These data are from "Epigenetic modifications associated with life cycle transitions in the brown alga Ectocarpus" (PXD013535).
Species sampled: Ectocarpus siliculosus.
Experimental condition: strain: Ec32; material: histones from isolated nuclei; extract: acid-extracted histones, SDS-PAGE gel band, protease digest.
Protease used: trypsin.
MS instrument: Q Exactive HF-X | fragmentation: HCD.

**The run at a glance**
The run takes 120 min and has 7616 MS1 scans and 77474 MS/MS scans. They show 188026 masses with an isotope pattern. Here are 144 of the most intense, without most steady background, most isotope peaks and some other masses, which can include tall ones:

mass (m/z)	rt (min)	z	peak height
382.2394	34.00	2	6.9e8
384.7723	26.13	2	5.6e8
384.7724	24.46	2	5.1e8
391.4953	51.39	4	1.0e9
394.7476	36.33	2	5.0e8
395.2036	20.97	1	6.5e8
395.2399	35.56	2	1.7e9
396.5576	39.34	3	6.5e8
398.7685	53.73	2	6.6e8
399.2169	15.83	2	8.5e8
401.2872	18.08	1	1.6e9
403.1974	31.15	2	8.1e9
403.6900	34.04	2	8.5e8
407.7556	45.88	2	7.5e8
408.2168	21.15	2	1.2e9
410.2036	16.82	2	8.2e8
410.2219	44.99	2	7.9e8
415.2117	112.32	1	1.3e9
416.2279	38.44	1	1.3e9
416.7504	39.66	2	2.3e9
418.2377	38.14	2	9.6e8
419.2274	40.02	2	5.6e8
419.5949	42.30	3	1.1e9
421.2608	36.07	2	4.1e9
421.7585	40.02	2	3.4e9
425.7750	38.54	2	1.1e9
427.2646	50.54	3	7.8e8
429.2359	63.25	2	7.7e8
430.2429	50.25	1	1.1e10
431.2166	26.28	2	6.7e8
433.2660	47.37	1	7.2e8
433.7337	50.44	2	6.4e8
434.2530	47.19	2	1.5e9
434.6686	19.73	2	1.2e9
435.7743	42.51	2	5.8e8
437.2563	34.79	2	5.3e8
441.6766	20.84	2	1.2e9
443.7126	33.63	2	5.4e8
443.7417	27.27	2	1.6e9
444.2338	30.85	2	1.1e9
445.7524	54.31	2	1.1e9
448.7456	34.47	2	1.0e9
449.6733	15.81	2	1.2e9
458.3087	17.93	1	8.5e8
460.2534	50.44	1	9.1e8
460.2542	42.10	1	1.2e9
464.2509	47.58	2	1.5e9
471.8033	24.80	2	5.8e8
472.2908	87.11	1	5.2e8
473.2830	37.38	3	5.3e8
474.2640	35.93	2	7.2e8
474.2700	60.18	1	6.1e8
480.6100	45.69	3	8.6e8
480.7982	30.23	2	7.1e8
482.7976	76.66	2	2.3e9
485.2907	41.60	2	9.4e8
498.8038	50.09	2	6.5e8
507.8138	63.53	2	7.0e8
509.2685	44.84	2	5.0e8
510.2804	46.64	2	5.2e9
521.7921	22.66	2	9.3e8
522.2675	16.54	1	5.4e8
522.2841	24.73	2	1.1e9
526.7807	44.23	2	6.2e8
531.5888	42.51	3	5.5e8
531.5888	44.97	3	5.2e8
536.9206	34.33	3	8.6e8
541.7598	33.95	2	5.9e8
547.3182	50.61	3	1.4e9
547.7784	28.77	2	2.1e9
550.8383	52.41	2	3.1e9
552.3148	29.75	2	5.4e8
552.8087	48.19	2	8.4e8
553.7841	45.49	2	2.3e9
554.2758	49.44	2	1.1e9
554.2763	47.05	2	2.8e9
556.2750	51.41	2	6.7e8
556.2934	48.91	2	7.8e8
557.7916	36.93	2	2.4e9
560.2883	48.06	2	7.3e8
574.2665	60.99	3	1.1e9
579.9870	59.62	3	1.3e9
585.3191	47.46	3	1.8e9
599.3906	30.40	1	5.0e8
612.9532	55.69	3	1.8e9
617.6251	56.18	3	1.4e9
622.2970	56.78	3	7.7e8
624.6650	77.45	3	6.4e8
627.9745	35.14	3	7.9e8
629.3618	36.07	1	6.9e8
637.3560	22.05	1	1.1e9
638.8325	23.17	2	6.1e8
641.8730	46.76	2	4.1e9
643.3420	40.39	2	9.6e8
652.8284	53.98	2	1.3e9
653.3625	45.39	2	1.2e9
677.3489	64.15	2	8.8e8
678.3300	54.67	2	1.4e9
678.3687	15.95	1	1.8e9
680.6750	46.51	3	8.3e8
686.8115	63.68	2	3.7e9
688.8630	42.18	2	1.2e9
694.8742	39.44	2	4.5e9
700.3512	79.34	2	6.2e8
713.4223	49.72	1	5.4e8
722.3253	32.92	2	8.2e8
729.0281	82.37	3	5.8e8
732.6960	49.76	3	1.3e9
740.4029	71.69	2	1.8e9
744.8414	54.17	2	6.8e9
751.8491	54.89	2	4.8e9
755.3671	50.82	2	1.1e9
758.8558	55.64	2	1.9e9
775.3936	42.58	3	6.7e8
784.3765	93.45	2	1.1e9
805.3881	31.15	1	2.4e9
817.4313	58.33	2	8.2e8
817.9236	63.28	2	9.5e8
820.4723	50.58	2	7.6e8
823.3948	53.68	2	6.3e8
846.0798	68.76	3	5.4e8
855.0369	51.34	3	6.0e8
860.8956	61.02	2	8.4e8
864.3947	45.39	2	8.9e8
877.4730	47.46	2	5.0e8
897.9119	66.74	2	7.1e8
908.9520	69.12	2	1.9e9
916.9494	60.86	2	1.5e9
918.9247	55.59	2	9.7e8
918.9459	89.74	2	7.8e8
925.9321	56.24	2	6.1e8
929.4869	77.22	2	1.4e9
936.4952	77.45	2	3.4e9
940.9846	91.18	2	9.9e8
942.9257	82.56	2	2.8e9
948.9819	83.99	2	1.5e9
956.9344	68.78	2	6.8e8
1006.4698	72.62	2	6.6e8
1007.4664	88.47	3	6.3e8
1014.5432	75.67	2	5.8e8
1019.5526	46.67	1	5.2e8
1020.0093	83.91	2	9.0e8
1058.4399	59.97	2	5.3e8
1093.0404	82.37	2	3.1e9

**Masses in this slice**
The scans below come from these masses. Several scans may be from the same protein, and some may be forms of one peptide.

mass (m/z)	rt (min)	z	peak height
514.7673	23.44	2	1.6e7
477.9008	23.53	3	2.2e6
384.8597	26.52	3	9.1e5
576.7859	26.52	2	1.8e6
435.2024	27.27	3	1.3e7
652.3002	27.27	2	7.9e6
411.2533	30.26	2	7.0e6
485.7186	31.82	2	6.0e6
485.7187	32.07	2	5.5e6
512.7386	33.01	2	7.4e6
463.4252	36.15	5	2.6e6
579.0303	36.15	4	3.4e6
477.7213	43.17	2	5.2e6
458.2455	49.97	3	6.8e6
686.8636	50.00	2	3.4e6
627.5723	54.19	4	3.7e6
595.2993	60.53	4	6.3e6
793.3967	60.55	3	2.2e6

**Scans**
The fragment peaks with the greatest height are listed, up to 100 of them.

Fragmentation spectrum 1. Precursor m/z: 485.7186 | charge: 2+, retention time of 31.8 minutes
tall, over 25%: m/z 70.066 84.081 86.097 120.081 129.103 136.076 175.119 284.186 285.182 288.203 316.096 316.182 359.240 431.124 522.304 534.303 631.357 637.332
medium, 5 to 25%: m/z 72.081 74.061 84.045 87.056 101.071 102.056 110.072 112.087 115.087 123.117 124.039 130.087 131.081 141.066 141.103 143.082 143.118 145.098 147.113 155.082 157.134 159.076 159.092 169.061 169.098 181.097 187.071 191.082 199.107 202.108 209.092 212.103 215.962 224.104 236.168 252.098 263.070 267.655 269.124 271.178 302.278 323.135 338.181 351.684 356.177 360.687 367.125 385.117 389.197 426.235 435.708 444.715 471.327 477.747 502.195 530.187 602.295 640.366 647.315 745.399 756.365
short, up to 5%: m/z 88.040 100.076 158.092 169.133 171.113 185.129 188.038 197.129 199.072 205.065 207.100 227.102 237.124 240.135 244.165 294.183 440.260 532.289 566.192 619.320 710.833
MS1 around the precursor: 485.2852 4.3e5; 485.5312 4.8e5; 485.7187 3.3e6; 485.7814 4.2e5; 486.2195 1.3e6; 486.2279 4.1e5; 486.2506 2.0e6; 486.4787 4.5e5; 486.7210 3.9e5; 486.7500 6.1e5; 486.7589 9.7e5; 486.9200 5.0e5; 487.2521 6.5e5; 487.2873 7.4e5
Labelled peaks:
175.119: y1 +R
288.203: y2 +L
359.240: y3 +A
522.304: y4 +Y
637.332: y5 +D
187.071: b2 +EG
158.092: y1-NH3
271.178: y2-NH3
619.320: y5-H2O
169.061: b2-H2O
316.096: b3-H2O
431.124: b4-H2O
102.056: a1
159.076: a2
84.045: imm(E-H2O)
86.097: imm(L/I)
88.040: imm(D)
112.087: imm(R-NH3)
136.076: imm(Y)
Suggested sequence: EGM[+15.9949]DYALR
Posterior probability: 99%

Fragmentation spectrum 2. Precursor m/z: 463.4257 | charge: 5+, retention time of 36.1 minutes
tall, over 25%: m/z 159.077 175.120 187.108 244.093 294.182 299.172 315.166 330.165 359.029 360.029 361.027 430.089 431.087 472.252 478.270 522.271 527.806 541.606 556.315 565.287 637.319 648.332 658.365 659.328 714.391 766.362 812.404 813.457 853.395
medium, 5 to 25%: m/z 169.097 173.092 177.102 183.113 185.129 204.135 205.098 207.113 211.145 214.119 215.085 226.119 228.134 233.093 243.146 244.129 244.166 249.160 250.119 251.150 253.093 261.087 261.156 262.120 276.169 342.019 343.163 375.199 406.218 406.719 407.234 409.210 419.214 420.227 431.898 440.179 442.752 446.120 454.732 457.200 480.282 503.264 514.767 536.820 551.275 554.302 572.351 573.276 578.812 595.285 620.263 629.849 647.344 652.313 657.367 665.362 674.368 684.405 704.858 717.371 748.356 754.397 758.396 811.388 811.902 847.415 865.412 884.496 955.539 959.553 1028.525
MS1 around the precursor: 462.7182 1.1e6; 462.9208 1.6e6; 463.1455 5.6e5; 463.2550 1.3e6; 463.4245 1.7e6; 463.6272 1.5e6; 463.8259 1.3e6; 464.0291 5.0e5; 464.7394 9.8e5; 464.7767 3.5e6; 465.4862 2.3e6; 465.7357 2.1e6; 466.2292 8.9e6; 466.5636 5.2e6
Labelled peaks:
261.156: y2 +NK
375.199: y3 +N
522.271: y4 +F
659.328: y5 +H
330.165: y5 2+
758.396: y6 +V
1028.525: y10
514.767: y10 2+
578.812: y11 2+ +K
647.344: y12 2+ +H
431.898: y12 3+
704.858: y13 2+ +D
754.397: y14 2+ +V
503.264: y14 3+
811.902: y15 2+ +D
541.606: y15 3+
847.415: y16 2+ +A
565.287: y16 3+
244.093: b3 +AGD
343.163: b4 +V
457.200: b5 +N
620.263: b6 +Y
243.146: y2-H2O
244.129: y2-NH3
440.179: b5-NH3
315.166: a4
214.119: internal-GGV
Suggested sequence: AGDVNYADVDHKGGGVVHFNNK
Posterior probability: 99%
Probable second peptide in the scan: AGFGVAAVGGKPAER/3 at m/z 462.92, with y1 175.120, y4 472.252, y6 657.367, y7 714.391, y8 813.457, y9 884.496

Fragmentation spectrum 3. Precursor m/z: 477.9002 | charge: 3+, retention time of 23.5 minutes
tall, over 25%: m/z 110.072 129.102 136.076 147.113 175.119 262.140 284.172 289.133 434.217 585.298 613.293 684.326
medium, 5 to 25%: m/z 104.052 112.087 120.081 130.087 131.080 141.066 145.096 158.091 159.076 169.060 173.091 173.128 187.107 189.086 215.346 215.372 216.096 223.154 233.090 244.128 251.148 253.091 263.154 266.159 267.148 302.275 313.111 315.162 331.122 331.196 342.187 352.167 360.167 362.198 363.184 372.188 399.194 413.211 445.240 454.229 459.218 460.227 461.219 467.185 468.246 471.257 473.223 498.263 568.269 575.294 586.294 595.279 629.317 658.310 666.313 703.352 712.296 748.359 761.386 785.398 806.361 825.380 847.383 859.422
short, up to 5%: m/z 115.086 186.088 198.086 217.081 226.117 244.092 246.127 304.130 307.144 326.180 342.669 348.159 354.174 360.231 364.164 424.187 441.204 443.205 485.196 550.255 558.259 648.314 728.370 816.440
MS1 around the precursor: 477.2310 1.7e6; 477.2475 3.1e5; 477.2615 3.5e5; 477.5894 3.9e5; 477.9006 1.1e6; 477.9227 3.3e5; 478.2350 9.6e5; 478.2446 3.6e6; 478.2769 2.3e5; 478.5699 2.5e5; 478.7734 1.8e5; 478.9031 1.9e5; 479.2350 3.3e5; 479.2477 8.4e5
Labelled peaks:
147.113: y1 +K
284.172: y2 +H
399.194: y3 +D
498.263: y4 +V
613.293: y5 +D
684.326: y6 +A
342.669: y6 2+
847.383: y7 +Y
372.188: b4
471.257: b5 +V
585.298: b6 +N
748.359: b7 +Y
129.102: y1-H2O
130.087: y1-NH3
266.159: y2-H2O
267.148: y2-NH3
595.279: y5-H2O
666.313: y6-H2O
120.081: b3-H2O 2+
354.174: b4-H2O
454.229: b5-NH3
568.269: b6-NH3
244.092: internal-AGD
467.185: internal-DVDH
110.072: imm(H)
136.076: imm(Y)
Suggested sequence: KAGDVNYADVDHK
Posterior probability: 99%

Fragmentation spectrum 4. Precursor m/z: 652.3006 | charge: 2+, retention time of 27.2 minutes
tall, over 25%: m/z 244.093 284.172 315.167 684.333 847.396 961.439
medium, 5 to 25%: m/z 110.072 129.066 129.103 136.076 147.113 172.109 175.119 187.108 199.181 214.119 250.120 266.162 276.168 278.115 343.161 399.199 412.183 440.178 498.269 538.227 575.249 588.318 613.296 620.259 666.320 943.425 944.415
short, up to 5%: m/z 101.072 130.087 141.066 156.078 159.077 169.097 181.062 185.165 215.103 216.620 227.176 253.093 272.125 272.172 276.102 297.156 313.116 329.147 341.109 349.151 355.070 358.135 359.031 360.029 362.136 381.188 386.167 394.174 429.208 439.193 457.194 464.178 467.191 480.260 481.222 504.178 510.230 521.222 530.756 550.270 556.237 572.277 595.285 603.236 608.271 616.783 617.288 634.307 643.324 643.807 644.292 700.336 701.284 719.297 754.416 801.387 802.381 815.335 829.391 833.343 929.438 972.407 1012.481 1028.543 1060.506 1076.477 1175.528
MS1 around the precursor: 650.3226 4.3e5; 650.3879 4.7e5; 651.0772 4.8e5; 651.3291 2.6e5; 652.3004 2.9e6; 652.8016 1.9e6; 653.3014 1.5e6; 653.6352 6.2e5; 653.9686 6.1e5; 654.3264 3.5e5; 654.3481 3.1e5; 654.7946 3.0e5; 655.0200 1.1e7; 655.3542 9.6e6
Against scan 3, the neutral mass is about 128.09 Da lighter. The peaks in common include scan 3's y1, y2, y3, y4, y5, y6 and y7. Shifted by that mass: scan 3's b4 to 244.093 (b3 here), b5 to 343.161 (b4 here).
Labelled peaks:
147.113: y1 +K
284.172: y2 +H
399.199: y3 +D
498.269: y4 +V
613.296: y5 +D
684.333: y6 +A
847.396: y7 +Y
961.439: y8 +N
481.222: y8 2+
1060.506: y9 +V
530.756: y9 2+
1175.528: y10 +D
616.783: y11 2+ +G
129.066: b2 +AG
244.093: b3 +D
343.161: b4 +V
129.103: y1-H2O
130.087: y1-NH3
266.162: y2-H2O
381.188: y3-H2O
480.260: y4-H2O
595.285: y5-H2O
666.320: y6-H2O
829.391: y7-H2O
943.425: y8-H2O
944.415: y8-NH3
608.271: y11-NH3 2+
439.193: b5-H2O
440.178: b5-NH3
603.236: b6-NH3
101.072: a2
315.167: a4
187.108: internal-DV-CO
214.119: internal-VN
215.103: internal-DV
250.120: internal-NY-CO
253.093: internal-DH
272.125: internal-GDV
278.115: internal-NY
329.147: internal-DVN
349.151: internal-NYA
386.167: internal-GDVN
464.178: internal-NYAD
467.191: internal-DVDH
110.072: imm(H)
136.076: imm(Y)
617.288: y11 2+ iso1
Suggested sequence: AGDVNYADVDHK
Posterior probability: 99%
Probable second peptide in the scan: LIM[+15.9949]QTQDANPR/2 at m/z 651.83, with y1 175.119, b2 227.176, y2 272.172, y5 572.277, y6 700.336, y7 801.387, y9 1076.477

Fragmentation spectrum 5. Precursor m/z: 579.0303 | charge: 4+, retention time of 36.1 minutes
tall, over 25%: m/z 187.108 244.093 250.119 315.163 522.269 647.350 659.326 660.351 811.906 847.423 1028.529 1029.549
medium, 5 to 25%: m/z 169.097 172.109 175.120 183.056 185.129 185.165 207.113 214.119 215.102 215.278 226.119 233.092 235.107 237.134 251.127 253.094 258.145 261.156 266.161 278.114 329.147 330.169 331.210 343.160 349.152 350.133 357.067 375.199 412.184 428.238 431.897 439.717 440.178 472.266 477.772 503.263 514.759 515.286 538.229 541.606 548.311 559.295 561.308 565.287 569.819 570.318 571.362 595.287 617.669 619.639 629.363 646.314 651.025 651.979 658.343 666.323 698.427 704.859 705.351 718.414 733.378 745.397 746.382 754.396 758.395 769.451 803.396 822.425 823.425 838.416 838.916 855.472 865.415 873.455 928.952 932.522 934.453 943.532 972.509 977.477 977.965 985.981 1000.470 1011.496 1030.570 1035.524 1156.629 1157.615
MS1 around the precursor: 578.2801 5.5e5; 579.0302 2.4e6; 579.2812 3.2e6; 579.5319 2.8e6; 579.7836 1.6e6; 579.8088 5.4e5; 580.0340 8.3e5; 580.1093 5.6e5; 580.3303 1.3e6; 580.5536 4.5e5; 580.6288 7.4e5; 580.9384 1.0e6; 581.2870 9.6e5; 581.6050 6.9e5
The same neutral mass as scan 2, in a different charge state and at about the same time. Recurring here: that scan's y12 3+, y13 2+, y14 2+, y14 3+, y15 2+, y15 3+, y16 2+ and y16 3+.
Labelled peaks:
261.156: y2 +NK
375.199: y3 +N
522.269: y4 +F
659.326: y5 +H
330.169: y5 2+
758.395: y6 +V
1028.529: y10
1156.629: y11 +K
647.350: y12 2+ +H
431.897: y12 3+
704.859: y13 2+ +D
754.396: y14 2+ +V
503.263: y14 3+
811.906: y15 2+ +D
541.606: y15 3+
847.423: y16 2+ +A
565.287: y16 3+
928.952: y17 2+ +Y
619.639: y17 3+
985.981: y18 2+ +N
1035.524: y19 2+ +V
244.093: b3 +AGD
343.160: b4 +V
1011.496: y10-NH3
745.397: y14-H2O 2+
803.396: y15-NH3 2+
838.416: y16-H2O 2+
838.916: y16-NH3 2+
977.477: y18-NH3 2+
440.178: b5-NH3
187.108: internal-DV-CO
207.113: internal-YA-CO
214.119: internal-VN
215.102: internal-DV
235.107: internal-YA
237.134: internal-VH
250.119: internal-NY-CO
253.094: internal-DH
266.161: internal-HK
278.114: internal-NY
329.147: internal-DVN
349.152: internal-NYA
350.133: internal-YAD
Suggested sequence: AGDVNYADVDHKGGGVVHFNNK
Posterior probability: 99%

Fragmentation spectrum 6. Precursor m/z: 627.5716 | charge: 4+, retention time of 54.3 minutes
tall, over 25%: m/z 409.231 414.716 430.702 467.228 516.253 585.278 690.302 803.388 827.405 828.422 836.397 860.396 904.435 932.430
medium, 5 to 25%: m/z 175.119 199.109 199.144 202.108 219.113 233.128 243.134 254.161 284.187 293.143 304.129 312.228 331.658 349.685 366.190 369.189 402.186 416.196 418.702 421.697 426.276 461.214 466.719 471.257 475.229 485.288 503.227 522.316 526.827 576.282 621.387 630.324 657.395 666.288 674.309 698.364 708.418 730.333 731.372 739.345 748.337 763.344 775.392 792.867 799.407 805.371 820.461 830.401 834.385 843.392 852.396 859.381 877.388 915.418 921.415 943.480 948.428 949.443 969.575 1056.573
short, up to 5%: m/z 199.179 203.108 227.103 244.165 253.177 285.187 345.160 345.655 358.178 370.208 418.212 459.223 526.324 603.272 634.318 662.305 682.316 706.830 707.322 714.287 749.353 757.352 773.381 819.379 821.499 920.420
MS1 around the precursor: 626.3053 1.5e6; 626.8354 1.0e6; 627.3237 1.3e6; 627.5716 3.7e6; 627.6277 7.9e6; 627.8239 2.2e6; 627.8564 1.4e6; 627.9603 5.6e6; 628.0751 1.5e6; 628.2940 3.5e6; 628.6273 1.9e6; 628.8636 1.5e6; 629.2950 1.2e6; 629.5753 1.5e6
Labelled peaks:
175.119: y1 +R
409.231: y3 +PH
522.316: y4 +L
621.387: y5 +V
708.418: y6 +S
821.499: y7 +I
706.830: b12 2+
757.352: b13 2+ +T
792.867: b14 2+ +A
843.392: b15 2+ +T
199.109: b4-NH3 2+
748.337: b13-H2O 2+
834.385: b15-H2O 2+
Suggested sequence: KLDGSEFSNRYDTATISVLPHR picked at isotope +1
Posterior probability: 85%

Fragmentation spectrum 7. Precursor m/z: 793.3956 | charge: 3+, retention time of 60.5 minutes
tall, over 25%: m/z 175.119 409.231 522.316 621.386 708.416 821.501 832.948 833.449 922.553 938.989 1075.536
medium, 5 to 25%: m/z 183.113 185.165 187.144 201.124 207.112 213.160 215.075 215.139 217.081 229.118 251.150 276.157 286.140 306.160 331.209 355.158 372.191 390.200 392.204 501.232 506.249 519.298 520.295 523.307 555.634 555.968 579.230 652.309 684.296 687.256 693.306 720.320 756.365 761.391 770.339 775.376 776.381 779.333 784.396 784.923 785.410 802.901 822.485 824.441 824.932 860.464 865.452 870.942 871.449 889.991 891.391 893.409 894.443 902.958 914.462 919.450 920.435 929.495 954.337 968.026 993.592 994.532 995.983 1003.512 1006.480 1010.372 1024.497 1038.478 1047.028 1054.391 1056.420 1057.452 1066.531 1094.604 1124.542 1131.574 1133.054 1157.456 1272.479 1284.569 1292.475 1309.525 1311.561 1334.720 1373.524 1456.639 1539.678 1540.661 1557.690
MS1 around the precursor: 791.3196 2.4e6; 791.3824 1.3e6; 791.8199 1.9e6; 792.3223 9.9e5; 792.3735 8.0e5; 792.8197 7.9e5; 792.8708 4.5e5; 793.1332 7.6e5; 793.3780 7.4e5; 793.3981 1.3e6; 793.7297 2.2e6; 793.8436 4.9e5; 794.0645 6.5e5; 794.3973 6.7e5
Labelled peaks:
175.119: y1 +R
409.231: y3 +PH
522.316: y4 +L
621.386: y5 +V
708.416: y6 +S
821.501: y7 +I
922.553: y8 +T
993.592: y9 +A
865.452: y15 2+
938.989: y16 2+ +F
1003.512: y17 2+ +E
1047.028: y18 2+ +S
1075.536: y19 2+ +G
1133.054: y20 2+ +D
229.118: b2 +LD
286.140: b3 +G
693.306: b12 2+
1456.639: b13 +A
1557.690: b14 +T
392.204: y3-NH3
1066.531: y19-H2O 2+
1124.542: y20-NH3 2+
355.158: b4-H2O
684.296: b12-H2O 2+
1539.678: b14-H2O
1540.661: b14-NH3
770.339: b14-H2O 2+
920.435: b17-NH3 2+
201.124: a2
185.165: internal-VL-CO
187.144: internal-TI-CO
213.160: internal-VL
215.139: internal-TI
217.081: internal-SE
Suggested sequence: LDGSEFSNRYDTATISVLPHR
Posterior probability: 99%

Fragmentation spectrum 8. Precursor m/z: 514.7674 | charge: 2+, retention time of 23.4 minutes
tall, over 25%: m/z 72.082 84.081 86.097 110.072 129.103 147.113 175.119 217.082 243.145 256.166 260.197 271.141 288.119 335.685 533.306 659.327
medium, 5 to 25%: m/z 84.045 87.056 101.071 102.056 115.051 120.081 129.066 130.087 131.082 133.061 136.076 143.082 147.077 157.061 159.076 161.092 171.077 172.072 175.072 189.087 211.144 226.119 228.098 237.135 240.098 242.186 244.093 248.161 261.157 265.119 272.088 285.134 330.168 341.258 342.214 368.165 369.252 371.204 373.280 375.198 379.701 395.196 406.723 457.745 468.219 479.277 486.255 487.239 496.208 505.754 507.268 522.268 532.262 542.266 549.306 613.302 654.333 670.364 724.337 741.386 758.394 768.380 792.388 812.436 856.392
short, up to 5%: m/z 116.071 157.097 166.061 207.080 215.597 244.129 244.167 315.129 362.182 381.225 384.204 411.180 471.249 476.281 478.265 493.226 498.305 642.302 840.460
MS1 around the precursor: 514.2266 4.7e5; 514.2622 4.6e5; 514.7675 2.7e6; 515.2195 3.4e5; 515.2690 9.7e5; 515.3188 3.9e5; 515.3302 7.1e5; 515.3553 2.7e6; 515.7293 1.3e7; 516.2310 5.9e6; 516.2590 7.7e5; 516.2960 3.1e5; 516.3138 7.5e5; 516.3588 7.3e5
Compared with scan 5, this peptide measures about 1284.57 Da lighter. Recurring here: scan 5's y2, y3, y4, y5, y5 2+ and y6.
Labelled peaks:
147.113: y1 +K
261.157: y2 +N
375.198: y3 +N
522.268: y4 +F
659.327: y5 +H
330.168: y5 2+
758.394: y6 +V
379.701: y6 2+
457.745: y8 2+ +GV
486.255: y9 2+ +G
115.051: b2 +GG
172.072: b3 +G
271.141: b4 +V
507.268: b6 +VH
654.333: b7 +F
768.380: b8 +N
129.103: y1-H2O
130.087: y1-NH3
243.145: y2-H2O
244.129: y2-NH3
642.302: y5-NH3
87.056: a2
479.277: a6
256.166: internal-GVV
384.204: internal-VHF
72.082: imm(V)
84.081: imm(K-NH3)
110.072: imm(H)
120.081: imm(F)
Suggested sequence: GGGVVHFNNK
Posterior probability: 99%
Probable second peptide in the scan: SSDQAFM[+15.9949]TK/2 at m/z 515.73, with b2 175.072, y2 248.161, y3 395.196, y4 542.266, y5 613.302, y7 856.392

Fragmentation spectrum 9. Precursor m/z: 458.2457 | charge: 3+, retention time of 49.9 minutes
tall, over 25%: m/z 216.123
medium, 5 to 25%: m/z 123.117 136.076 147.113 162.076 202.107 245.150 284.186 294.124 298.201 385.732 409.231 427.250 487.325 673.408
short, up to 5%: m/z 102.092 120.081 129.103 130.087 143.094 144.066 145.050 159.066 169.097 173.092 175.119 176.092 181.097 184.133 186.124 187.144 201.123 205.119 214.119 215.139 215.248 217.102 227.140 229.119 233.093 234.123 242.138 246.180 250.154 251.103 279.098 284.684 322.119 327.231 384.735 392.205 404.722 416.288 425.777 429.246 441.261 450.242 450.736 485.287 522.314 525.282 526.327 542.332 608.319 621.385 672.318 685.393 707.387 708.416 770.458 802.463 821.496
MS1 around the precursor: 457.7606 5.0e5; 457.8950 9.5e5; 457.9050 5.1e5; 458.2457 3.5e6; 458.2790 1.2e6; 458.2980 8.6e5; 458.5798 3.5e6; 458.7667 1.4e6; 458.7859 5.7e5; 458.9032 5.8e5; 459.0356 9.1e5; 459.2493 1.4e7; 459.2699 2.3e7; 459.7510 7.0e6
Compared with scan 7, the neutral mass is about 1005.45 Da lighter. Recurring here: scan 7's y1, y3, y4, y5, y6 and y7.
Labelled peaks:
175.119: y1 +R
409.231: y3 +PH
205.119: y3 2+
522.314: y4 +L
621.385: y5 +V
708.416: y6 +S
821.496: y7 +I
279.098: b2 +YD
392.205: y3-NH3
251.103: a2
136.076: imm(Y)
Suggested sequence: YDTATISVLPHR
Posterior probability: 90%

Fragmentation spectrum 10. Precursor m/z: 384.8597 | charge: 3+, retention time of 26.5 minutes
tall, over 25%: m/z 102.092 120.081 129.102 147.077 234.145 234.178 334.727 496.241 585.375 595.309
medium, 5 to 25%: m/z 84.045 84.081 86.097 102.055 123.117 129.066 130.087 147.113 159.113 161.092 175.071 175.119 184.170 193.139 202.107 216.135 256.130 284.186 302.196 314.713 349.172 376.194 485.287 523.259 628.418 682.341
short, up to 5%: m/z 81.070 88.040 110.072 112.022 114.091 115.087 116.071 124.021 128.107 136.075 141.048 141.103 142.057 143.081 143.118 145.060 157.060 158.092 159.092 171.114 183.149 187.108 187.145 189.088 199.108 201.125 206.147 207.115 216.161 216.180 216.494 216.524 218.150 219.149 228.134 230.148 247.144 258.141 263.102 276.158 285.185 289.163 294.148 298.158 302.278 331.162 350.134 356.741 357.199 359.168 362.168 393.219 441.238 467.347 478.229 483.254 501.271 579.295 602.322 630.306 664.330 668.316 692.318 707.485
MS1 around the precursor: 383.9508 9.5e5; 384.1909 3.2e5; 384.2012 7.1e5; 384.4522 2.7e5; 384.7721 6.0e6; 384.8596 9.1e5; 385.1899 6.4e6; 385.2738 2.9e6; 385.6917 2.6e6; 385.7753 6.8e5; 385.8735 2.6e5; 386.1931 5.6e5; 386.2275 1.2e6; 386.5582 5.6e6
Labelled peaks:
175.119: y1 +R
289.163: y2 +N
376.194: y3 +S
523.259: y4 +F
501.271: b5
630.306: b6 +E
158.092: y1-NH3
359.168: y3-NH3
199.108: b4-NH3 2+
483.254: b5-H2O
84.045: imm(E-H2O)
84.081: imm(K-NH3)
86.097: imm(L/I)
88.040: imm(D)
102.055: imm(E)
120.081: imm(F)
Suggested sequence: KLDGSEFSNR
Posterior probability: 90%
Probable second peptide in the scan: SSVFDSK/2 at m/z 385.19, with y1 147.113, b2 175.071, y2 234.145, y3 349.172, y4 496.241, y5 595.309, y6 682.341

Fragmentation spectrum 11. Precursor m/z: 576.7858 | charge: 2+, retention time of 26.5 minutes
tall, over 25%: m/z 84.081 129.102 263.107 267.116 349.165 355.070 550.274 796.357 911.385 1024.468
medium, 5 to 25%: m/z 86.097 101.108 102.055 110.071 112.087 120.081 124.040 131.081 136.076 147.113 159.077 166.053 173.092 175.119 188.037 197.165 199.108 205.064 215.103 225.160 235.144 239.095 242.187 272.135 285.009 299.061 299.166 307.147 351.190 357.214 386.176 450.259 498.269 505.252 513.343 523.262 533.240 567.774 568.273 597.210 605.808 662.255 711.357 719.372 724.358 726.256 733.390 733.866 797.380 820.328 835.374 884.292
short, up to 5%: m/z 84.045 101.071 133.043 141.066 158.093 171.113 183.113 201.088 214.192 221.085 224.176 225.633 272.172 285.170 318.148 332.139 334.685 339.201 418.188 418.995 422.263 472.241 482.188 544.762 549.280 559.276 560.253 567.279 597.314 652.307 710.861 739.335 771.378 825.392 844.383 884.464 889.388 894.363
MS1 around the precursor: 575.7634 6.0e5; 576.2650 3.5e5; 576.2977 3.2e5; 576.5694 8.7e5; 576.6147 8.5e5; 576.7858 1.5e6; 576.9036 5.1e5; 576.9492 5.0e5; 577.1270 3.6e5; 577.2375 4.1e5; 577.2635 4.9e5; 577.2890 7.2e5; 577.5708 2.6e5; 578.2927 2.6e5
Labelled peaks:
175.119: y1 +R
523.262: y4 +FSN
652.307: y5 +E
739.335: y6 +S
796.357: y7 +G
911.385: y8 +D
1024.468: y9 +L
242.187: b2 +KL
357.214: b3 +D
158.093: y1-NH3
272.135: y2-NH3
505.252: y4-H2O
894.363: y8-NH3
224.176: b2-H2O
225.160: b2-NH3
339.201: b3-H2O
307.147: b6-NH3 2+
101.108: a1
214.192: a2
567.774: parent-H2O 2+
568.273: parent-NH3 2+
84.045: imm(E-H2O)
84.081: imm(K-NH3)
86.097: imm(L/I)
102.055: imm(E)
112.087: imm(R-NH3)
120.081: imm(F)
Suggested sequence: KLDGSEFSNR
Posterior probability: 99%

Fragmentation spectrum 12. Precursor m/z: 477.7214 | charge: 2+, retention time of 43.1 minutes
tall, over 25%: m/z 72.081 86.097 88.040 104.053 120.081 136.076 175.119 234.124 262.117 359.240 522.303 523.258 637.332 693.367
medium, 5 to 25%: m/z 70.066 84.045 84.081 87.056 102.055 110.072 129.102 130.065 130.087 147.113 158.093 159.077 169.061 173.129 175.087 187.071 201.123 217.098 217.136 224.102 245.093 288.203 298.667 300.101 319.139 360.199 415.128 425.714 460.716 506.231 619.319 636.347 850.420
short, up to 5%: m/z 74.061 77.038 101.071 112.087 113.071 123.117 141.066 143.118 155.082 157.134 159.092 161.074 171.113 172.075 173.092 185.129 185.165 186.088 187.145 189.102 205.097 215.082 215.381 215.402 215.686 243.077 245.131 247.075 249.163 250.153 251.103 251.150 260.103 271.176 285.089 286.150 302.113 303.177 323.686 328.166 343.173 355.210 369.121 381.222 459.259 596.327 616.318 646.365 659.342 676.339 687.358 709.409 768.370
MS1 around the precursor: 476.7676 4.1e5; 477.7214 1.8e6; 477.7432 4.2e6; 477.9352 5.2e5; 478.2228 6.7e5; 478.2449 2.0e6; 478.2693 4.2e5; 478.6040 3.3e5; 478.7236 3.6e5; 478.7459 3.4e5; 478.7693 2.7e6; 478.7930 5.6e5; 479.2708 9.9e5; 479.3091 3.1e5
Against scan 1, the neutral mass is about 15.99 Da lighter. Shared peaks include that scan's b2, y1, y2, y3, y4 and y5.
Labelled peaks:
175.119: y1 +R
288.203: y2 +L
359.240: y3 +A
522.303: y4 +Y
637.332: y5 +D
768.370: y6 +M
187.071: b2 +EG
158.093: y1-NH3
271.176: y2-NH3
619.319: y5-H2O
169.061: b2-H2O
300.101: b3-H2O
415.128: b4-H2O
102.055: a1
159.077: a2
84.045: imm(E-H2O)
86.097: imm(L/I)
88.040: imm(D)
104.053: imm(M)
112.087: imm(R-NH3)
136.076: imm(Y)
Suggested sequence: EGMDYALR
Posterior probability: 99%
Probable second peptide in the scan: NFGLYGQR/2 at m/z 477.74, with b2 262.117, y2 303.177, b3 319.139, y3 360.199, y4 523.258, y5 636.347, y6 693.367

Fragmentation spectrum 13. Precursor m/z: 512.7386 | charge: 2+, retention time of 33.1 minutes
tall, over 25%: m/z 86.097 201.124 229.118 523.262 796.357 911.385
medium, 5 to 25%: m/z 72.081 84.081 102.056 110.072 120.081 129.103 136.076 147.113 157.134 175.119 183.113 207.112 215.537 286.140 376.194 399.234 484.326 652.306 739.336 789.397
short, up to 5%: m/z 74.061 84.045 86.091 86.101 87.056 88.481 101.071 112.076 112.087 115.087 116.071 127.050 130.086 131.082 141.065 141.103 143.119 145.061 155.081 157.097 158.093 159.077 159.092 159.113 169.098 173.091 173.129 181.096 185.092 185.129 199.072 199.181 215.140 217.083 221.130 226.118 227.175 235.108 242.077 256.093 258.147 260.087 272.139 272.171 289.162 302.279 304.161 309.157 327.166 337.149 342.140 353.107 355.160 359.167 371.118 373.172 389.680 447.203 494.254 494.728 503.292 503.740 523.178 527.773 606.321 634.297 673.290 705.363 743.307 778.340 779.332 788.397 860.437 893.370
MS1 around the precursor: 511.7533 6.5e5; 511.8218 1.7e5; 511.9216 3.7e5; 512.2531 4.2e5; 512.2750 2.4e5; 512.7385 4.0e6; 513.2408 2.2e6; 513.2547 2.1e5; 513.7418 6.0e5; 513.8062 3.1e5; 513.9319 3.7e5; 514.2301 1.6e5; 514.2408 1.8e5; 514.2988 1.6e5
Compared with scan 11, this peptide measures about 128.09 Da lighter. Recurring here: scan 11's y1, y4, y5, y6, y7 and y8. Moved by the same mass: scan 11's b3 to 229.118 (b2 here).
Labelled peaks:
175.119: y1 +R
289.162: y2 +N
376.194: y3 +S
523.262: y4 +F
652.306: y5 +E
739.336: y6 +S
796.357: y7 +G
911.385: y8 +D
229.118: b2 +LD
286.140: b3 +G
373.172: b4 +S
158.093: y1-NH3
272.139: y2-NH3
359.167: y3-NH3
634.297: y5-H2O
778.340: y7-H2O
779.332: y7-NH3
389.680: y7-H2O 2+
893.370: y8-H2O
355.160: b4-H2O
201.124: a2
258.147: a3
127.050: internal-GS-H2O
145.061: internal-GS
199.072: internal-SE-H2O
207.112: internal-FS-CO
217.083: internal-SE
235.108: internal-FS
242.077: internal-DGS-H2O
260.087: internal-DGS
84.045: imm(E-H2O)
86.097: imm(L/I)
87.056: imm(N)
102.056: imm(E)
112.087: imm(R-NH3)
120.081: imm(F)
Suggested sequence: LDGSEFSNR
Posterior probability: 99%

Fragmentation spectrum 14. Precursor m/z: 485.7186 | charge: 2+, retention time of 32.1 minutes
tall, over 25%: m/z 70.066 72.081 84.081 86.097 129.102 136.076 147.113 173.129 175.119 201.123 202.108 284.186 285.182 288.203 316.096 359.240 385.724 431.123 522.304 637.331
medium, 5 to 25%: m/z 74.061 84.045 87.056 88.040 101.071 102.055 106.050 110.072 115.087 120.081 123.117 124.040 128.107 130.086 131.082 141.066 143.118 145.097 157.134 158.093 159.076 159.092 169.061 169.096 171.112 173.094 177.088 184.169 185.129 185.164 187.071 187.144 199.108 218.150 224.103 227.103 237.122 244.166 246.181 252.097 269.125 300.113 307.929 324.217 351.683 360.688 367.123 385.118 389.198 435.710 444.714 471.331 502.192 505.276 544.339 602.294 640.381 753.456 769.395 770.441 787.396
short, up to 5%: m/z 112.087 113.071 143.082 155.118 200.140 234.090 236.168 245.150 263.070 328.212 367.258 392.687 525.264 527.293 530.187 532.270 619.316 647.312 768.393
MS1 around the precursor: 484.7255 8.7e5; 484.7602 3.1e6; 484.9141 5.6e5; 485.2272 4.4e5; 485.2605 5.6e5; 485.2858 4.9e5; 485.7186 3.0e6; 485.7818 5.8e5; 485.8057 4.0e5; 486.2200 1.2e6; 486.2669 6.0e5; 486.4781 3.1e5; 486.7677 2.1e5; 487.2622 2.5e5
Same precursor as scan 1 and at about the same time. Recurring here: that scan's b2, y1, y2, y3, y4 and y5.
Labelled peaks:
175.119: y1 +R
288.203: y2 +L
359.240: y3 +A
522.304: y4 +Y
637.331: y5 +D
392.687: y6 2+ +M[+15.9949]
187.071: b2 +EG
158.093: y1-NH3
505.276: y4-NH3
619.316: y5-H2O
360.688: y6-CH4SO 2+
169.061: b2-H2O
316.096: b3-H2O
431.123: b4-H2O
102.055: a1
159.076: a2
84.045: imm(E-H2O)
86.097: imm(L/I)
88.040: imm(D)
112.087: imm(R-NH3)
136.076: imm(Y)
Suggested sequence: EGM[+15.9949]DYALR
Posterior probability: 99%

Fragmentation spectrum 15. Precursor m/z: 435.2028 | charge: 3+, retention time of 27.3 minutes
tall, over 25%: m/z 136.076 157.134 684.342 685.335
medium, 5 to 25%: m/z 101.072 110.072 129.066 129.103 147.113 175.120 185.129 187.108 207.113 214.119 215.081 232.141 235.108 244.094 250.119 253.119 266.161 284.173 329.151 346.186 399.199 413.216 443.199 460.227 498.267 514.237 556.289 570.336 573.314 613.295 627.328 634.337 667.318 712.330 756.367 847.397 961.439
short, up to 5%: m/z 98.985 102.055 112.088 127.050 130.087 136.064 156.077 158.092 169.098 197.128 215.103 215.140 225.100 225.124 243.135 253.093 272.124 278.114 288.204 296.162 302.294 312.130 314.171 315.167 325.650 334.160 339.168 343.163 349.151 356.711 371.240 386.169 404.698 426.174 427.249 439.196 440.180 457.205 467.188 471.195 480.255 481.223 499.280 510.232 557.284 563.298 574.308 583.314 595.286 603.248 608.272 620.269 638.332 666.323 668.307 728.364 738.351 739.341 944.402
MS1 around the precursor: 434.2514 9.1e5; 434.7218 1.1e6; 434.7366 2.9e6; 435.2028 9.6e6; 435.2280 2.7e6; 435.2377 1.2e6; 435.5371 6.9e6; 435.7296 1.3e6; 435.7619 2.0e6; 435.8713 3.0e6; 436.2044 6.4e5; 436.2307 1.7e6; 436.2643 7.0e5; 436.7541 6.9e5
Same neutral mass as scan 4, at another charge and at about the same time. Recurring here: scan 4's y1, y2, y3, y4, y5, y7, y8 and y8 2+.
Labelled peaks:
147.113: y1 +K
284.173: y2 +H
399.199: y3 +D
498.267: y4 +V
613.295: y5 +D
847.397: y7 +YA
961.439: y8 +N
481.223: y8 2+
129.066: b2 +AG
244.094: b3 +D
343.163: b4 +V
457.205: b5 +N
620.269: b6 +Y
129.103: y1-H2O
130.087: y1-NH3
266.161: y2-H2O
480.255: y4-H2O
595.286: y5-H2O
666.323: y6-H2O
334.160: y6-NH3 2+
608.272: y11-NH3 2+
439.196: b5-H2O
440.180: b5-NH3
603.248: b6-NH3
101.072: a2
315.167: a4
272.124: internal-GDV
349.151: internal-NYA
386.169: internal-GDVN
467.188: internal-DVDH
110.072: imm(H)
136.076: imm(Y)
Suggested sequence: AGDVNYADVDHK
Posterior probability: 99%

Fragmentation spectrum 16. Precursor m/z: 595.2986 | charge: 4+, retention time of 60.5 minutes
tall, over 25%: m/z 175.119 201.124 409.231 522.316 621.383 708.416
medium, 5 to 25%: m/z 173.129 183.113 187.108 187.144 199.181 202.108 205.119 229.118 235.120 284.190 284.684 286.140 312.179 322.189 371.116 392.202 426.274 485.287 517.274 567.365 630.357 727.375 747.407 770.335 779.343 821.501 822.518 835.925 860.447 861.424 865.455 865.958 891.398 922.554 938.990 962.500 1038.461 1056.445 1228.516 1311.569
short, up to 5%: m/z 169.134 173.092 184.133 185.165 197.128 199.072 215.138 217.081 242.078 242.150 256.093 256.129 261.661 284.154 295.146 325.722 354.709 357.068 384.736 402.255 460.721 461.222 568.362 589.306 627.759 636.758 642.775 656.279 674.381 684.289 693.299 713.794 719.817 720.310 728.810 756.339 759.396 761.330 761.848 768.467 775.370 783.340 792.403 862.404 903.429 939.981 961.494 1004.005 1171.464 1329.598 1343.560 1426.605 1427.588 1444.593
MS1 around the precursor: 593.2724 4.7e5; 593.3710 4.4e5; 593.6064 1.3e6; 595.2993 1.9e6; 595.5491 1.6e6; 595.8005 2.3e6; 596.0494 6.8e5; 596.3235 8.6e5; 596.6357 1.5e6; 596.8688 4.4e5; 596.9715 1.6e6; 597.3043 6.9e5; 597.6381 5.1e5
Same neutral mass as scan 7, in a different charge state and at about the same time. Shared peaks include that scan's y3, y4, y5, y6, y7, y8, y15 2+ and y16 2+.
Labelled peaks:
175.119: y1 +R
312.179: y2 +H
409.231: y3 +P
205.119: y3 2+
522.316: y4 +L
261.661: y4 2+
621.383: y5 +V
708.416: y6 +S
354.709: y6 2+
821.501: y7 +I
922.554: y8 +T
865.455: y15 2+
938.990: y16 2+ +F
229.118: b2 +LD
286.140: b3 +G
642.775: b11 2+
693.299: b12 2+ +T
779.343: b14 2+ +AT
392.202: y3-NH3
684.289: b12-H2O 2+
719.817: b13-H2O 2+
720.310: b13-NH3 2+
770.335: b14-H2O 2+
201.124: a2
173.092: internal-TA
187.108: internal-SV
187.144: internal-TI-CO
197.128: internal-TI-H2O
199.072: internal-SE-H2O
215.138: internal-TI
217.081: internal-SE
235.120: internal-PH
865.958: y15 2+ iso1
Suggested sequence: LDGSEFSNRYDTATISVLPHR
Posterior probability: 99%

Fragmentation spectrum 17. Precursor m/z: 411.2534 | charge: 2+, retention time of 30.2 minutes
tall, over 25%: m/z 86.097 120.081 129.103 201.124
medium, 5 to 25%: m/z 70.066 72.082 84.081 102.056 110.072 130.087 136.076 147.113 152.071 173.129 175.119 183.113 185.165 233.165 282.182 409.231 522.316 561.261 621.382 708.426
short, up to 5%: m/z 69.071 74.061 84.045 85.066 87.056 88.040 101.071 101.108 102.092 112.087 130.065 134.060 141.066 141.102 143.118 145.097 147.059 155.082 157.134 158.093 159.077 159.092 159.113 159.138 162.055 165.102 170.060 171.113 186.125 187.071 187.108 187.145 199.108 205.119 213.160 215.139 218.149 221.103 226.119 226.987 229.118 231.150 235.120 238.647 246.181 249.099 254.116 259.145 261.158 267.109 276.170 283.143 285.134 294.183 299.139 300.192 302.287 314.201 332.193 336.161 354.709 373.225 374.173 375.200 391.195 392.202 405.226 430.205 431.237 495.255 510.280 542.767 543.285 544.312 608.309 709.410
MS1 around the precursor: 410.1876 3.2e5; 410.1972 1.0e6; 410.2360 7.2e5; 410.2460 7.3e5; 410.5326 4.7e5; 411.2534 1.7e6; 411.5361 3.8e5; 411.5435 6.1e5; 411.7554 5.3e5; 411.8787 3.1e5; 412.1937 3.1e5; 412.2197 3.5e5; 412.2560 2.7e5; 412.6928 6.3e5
Relative to scan 9, the neutral mass is about 551.22 Da lighter. The peaks in common include that scan's y1, y3, y4 and y5.
Labelled peaks:
175.119: y1 +R
409.231: y3 +PH
522.316: y4 +L
621.382: y5 +V
354.709: y6 2+ +S
201.124: b2 +IS
300.192: b3 +V
158.093: y1-NH3
392.202: y3-NH3
183.113: b2-H2O
282.182: b3-H2O
173.129: a2
159.113: internal-SV-CO
185.165: internal-VL-CO
187.108: internal-SV
213.160: internal-VL
235.120: internal-PH
70.066: imm(P)
72.082: imm(V)
86.097: imm(L/I)
110.072: imm(H)
112.087: imm(R-NH3)
Suggested sequence: ISVLPHR
Posterior probability: 98%

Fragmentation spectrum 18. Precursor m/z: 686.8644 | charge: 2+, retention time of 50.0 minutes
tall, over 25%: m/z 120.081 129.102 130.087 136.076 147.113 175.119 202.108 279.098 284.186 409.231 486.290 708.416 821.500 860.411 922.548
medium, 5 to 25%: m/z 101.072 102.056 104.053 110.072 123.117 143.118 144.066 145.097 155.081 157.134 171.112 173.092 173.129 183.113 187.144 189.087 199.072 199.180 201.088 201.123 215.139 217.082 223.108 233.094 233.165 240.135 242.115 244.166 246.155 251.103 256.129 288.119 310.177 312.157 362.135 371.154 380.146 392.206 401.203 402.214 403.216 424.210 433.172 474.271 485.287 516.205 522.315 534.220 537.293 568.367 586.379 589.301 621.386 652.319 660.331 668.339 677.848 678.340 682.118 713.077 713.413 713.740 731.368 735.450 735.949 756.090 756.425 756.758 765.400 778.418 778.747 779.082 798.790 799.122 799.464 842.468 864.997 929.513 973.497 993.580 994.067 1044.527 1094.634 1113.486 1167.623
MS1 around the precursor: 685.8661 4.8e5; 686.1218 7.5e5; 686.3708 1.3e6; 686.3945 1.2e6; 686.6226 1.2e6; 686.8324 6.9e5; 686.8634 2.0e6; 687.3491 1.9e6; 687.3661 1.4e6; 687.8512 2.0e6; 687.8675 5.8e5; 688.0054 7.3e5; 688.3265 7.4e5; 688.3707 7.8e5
The same neutral mass as scan 9, at another charge and at about the same time. The peaks in common include that scan's b2, y1, y3, y4, y5, y6 and y7.
Labelled peaks:
175.119: y1 +R
409.231: y3 +PH
522.315: y4 +L
621.386: y5 +V
708.416: y6 +S
821.500: y7 +I
922.548: y8 +T
993.580: y9 +A
1094.634: y10 +T
279.098: b2 +YD
380.146: b3 +T
392.206: y3-NH3
362.135: b3-H2O
433.172: b4-H2O
534.220: b5-H2O
251.103: a2
288.119: internal-DTA
110.072: imm(H)
136.076: imm(Y)
Suggested sequence: YDTATISVLPHR
Posterior probability: 99%

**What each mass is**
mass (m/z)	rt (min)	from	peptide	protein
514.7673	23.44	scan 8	GGGVVHFNNK	RRM domain-containing protein (D8LPT5)
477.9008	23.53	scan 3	KAGDVNYADVDHK	RRM domain-containing protein (D8LPT5)
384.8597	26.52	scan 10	KLDGSEFSNR	RRM domain-containing protein (D8LPT5)
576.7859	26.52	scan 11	KLDGSEFSNR	RRM domain-containing protein (D8LPT5)
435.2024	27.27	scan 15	AGDVNYADVDHK	RRM domain-containing protein (D8LPT5)
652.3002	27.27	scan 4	AGDVNYADVDHK	RRM domain-containing protein (D8LPT5)
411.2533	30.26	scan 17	ISVLPHR	RRM domain-containing protein (D8LPT5)
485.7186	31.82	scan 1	EGM[+15.9949]DYALR	RRM domain-containing protein (D8LPT5)
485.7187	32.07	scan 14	EGM[+15.9949]DYALR	RRM domain-containing protein (D8LPT5)
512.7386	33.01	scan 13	LDGSEFSNR	RRM domain-containing protein (D8LPT5)
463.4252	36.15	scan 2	AGDVNYADVDHKGGGVVHFNNK	RRM domain-containing protein (D8LPT5)
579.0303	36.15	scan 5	AGDVNYADVDHKGGGVVHFNNK	RRM domain-containing protein (D8LPT5)
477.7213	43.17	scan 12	EGMDYALR	RRM domain-containing protein (D8LPT5)
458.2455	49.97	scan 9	YDTATISVLPHR	RRM domain-containing protein (D8LPT5)
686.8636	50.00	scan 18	YDTATISVLPHR	RRM domain-containing protein (D8LPT5)
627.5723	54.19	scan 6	KLDGSEFSNRYDTATISVLPHR picked at isotope +1	RRM domain-containing protein (D8LPT5)
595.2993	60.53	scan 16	LDGSEFSNRYDTATISVLPHR	RRM domain-containing protein (D8LPT5)
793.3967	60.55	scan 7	LDGSEFSNRYDTATISVLPHR	RRM domain-containing protein (D8LPT5)

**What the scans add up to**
- Scans 1, 2, 3, 4, 5, 6, 7, 8, 9, 10, 11, 12, 13, 14, 15, 16, 17 and 18: 11 peptides of RRM domain-containing protein (Esi_0053_0089, D8LPT5). These scans cover residues 216-268 of its 313 residues.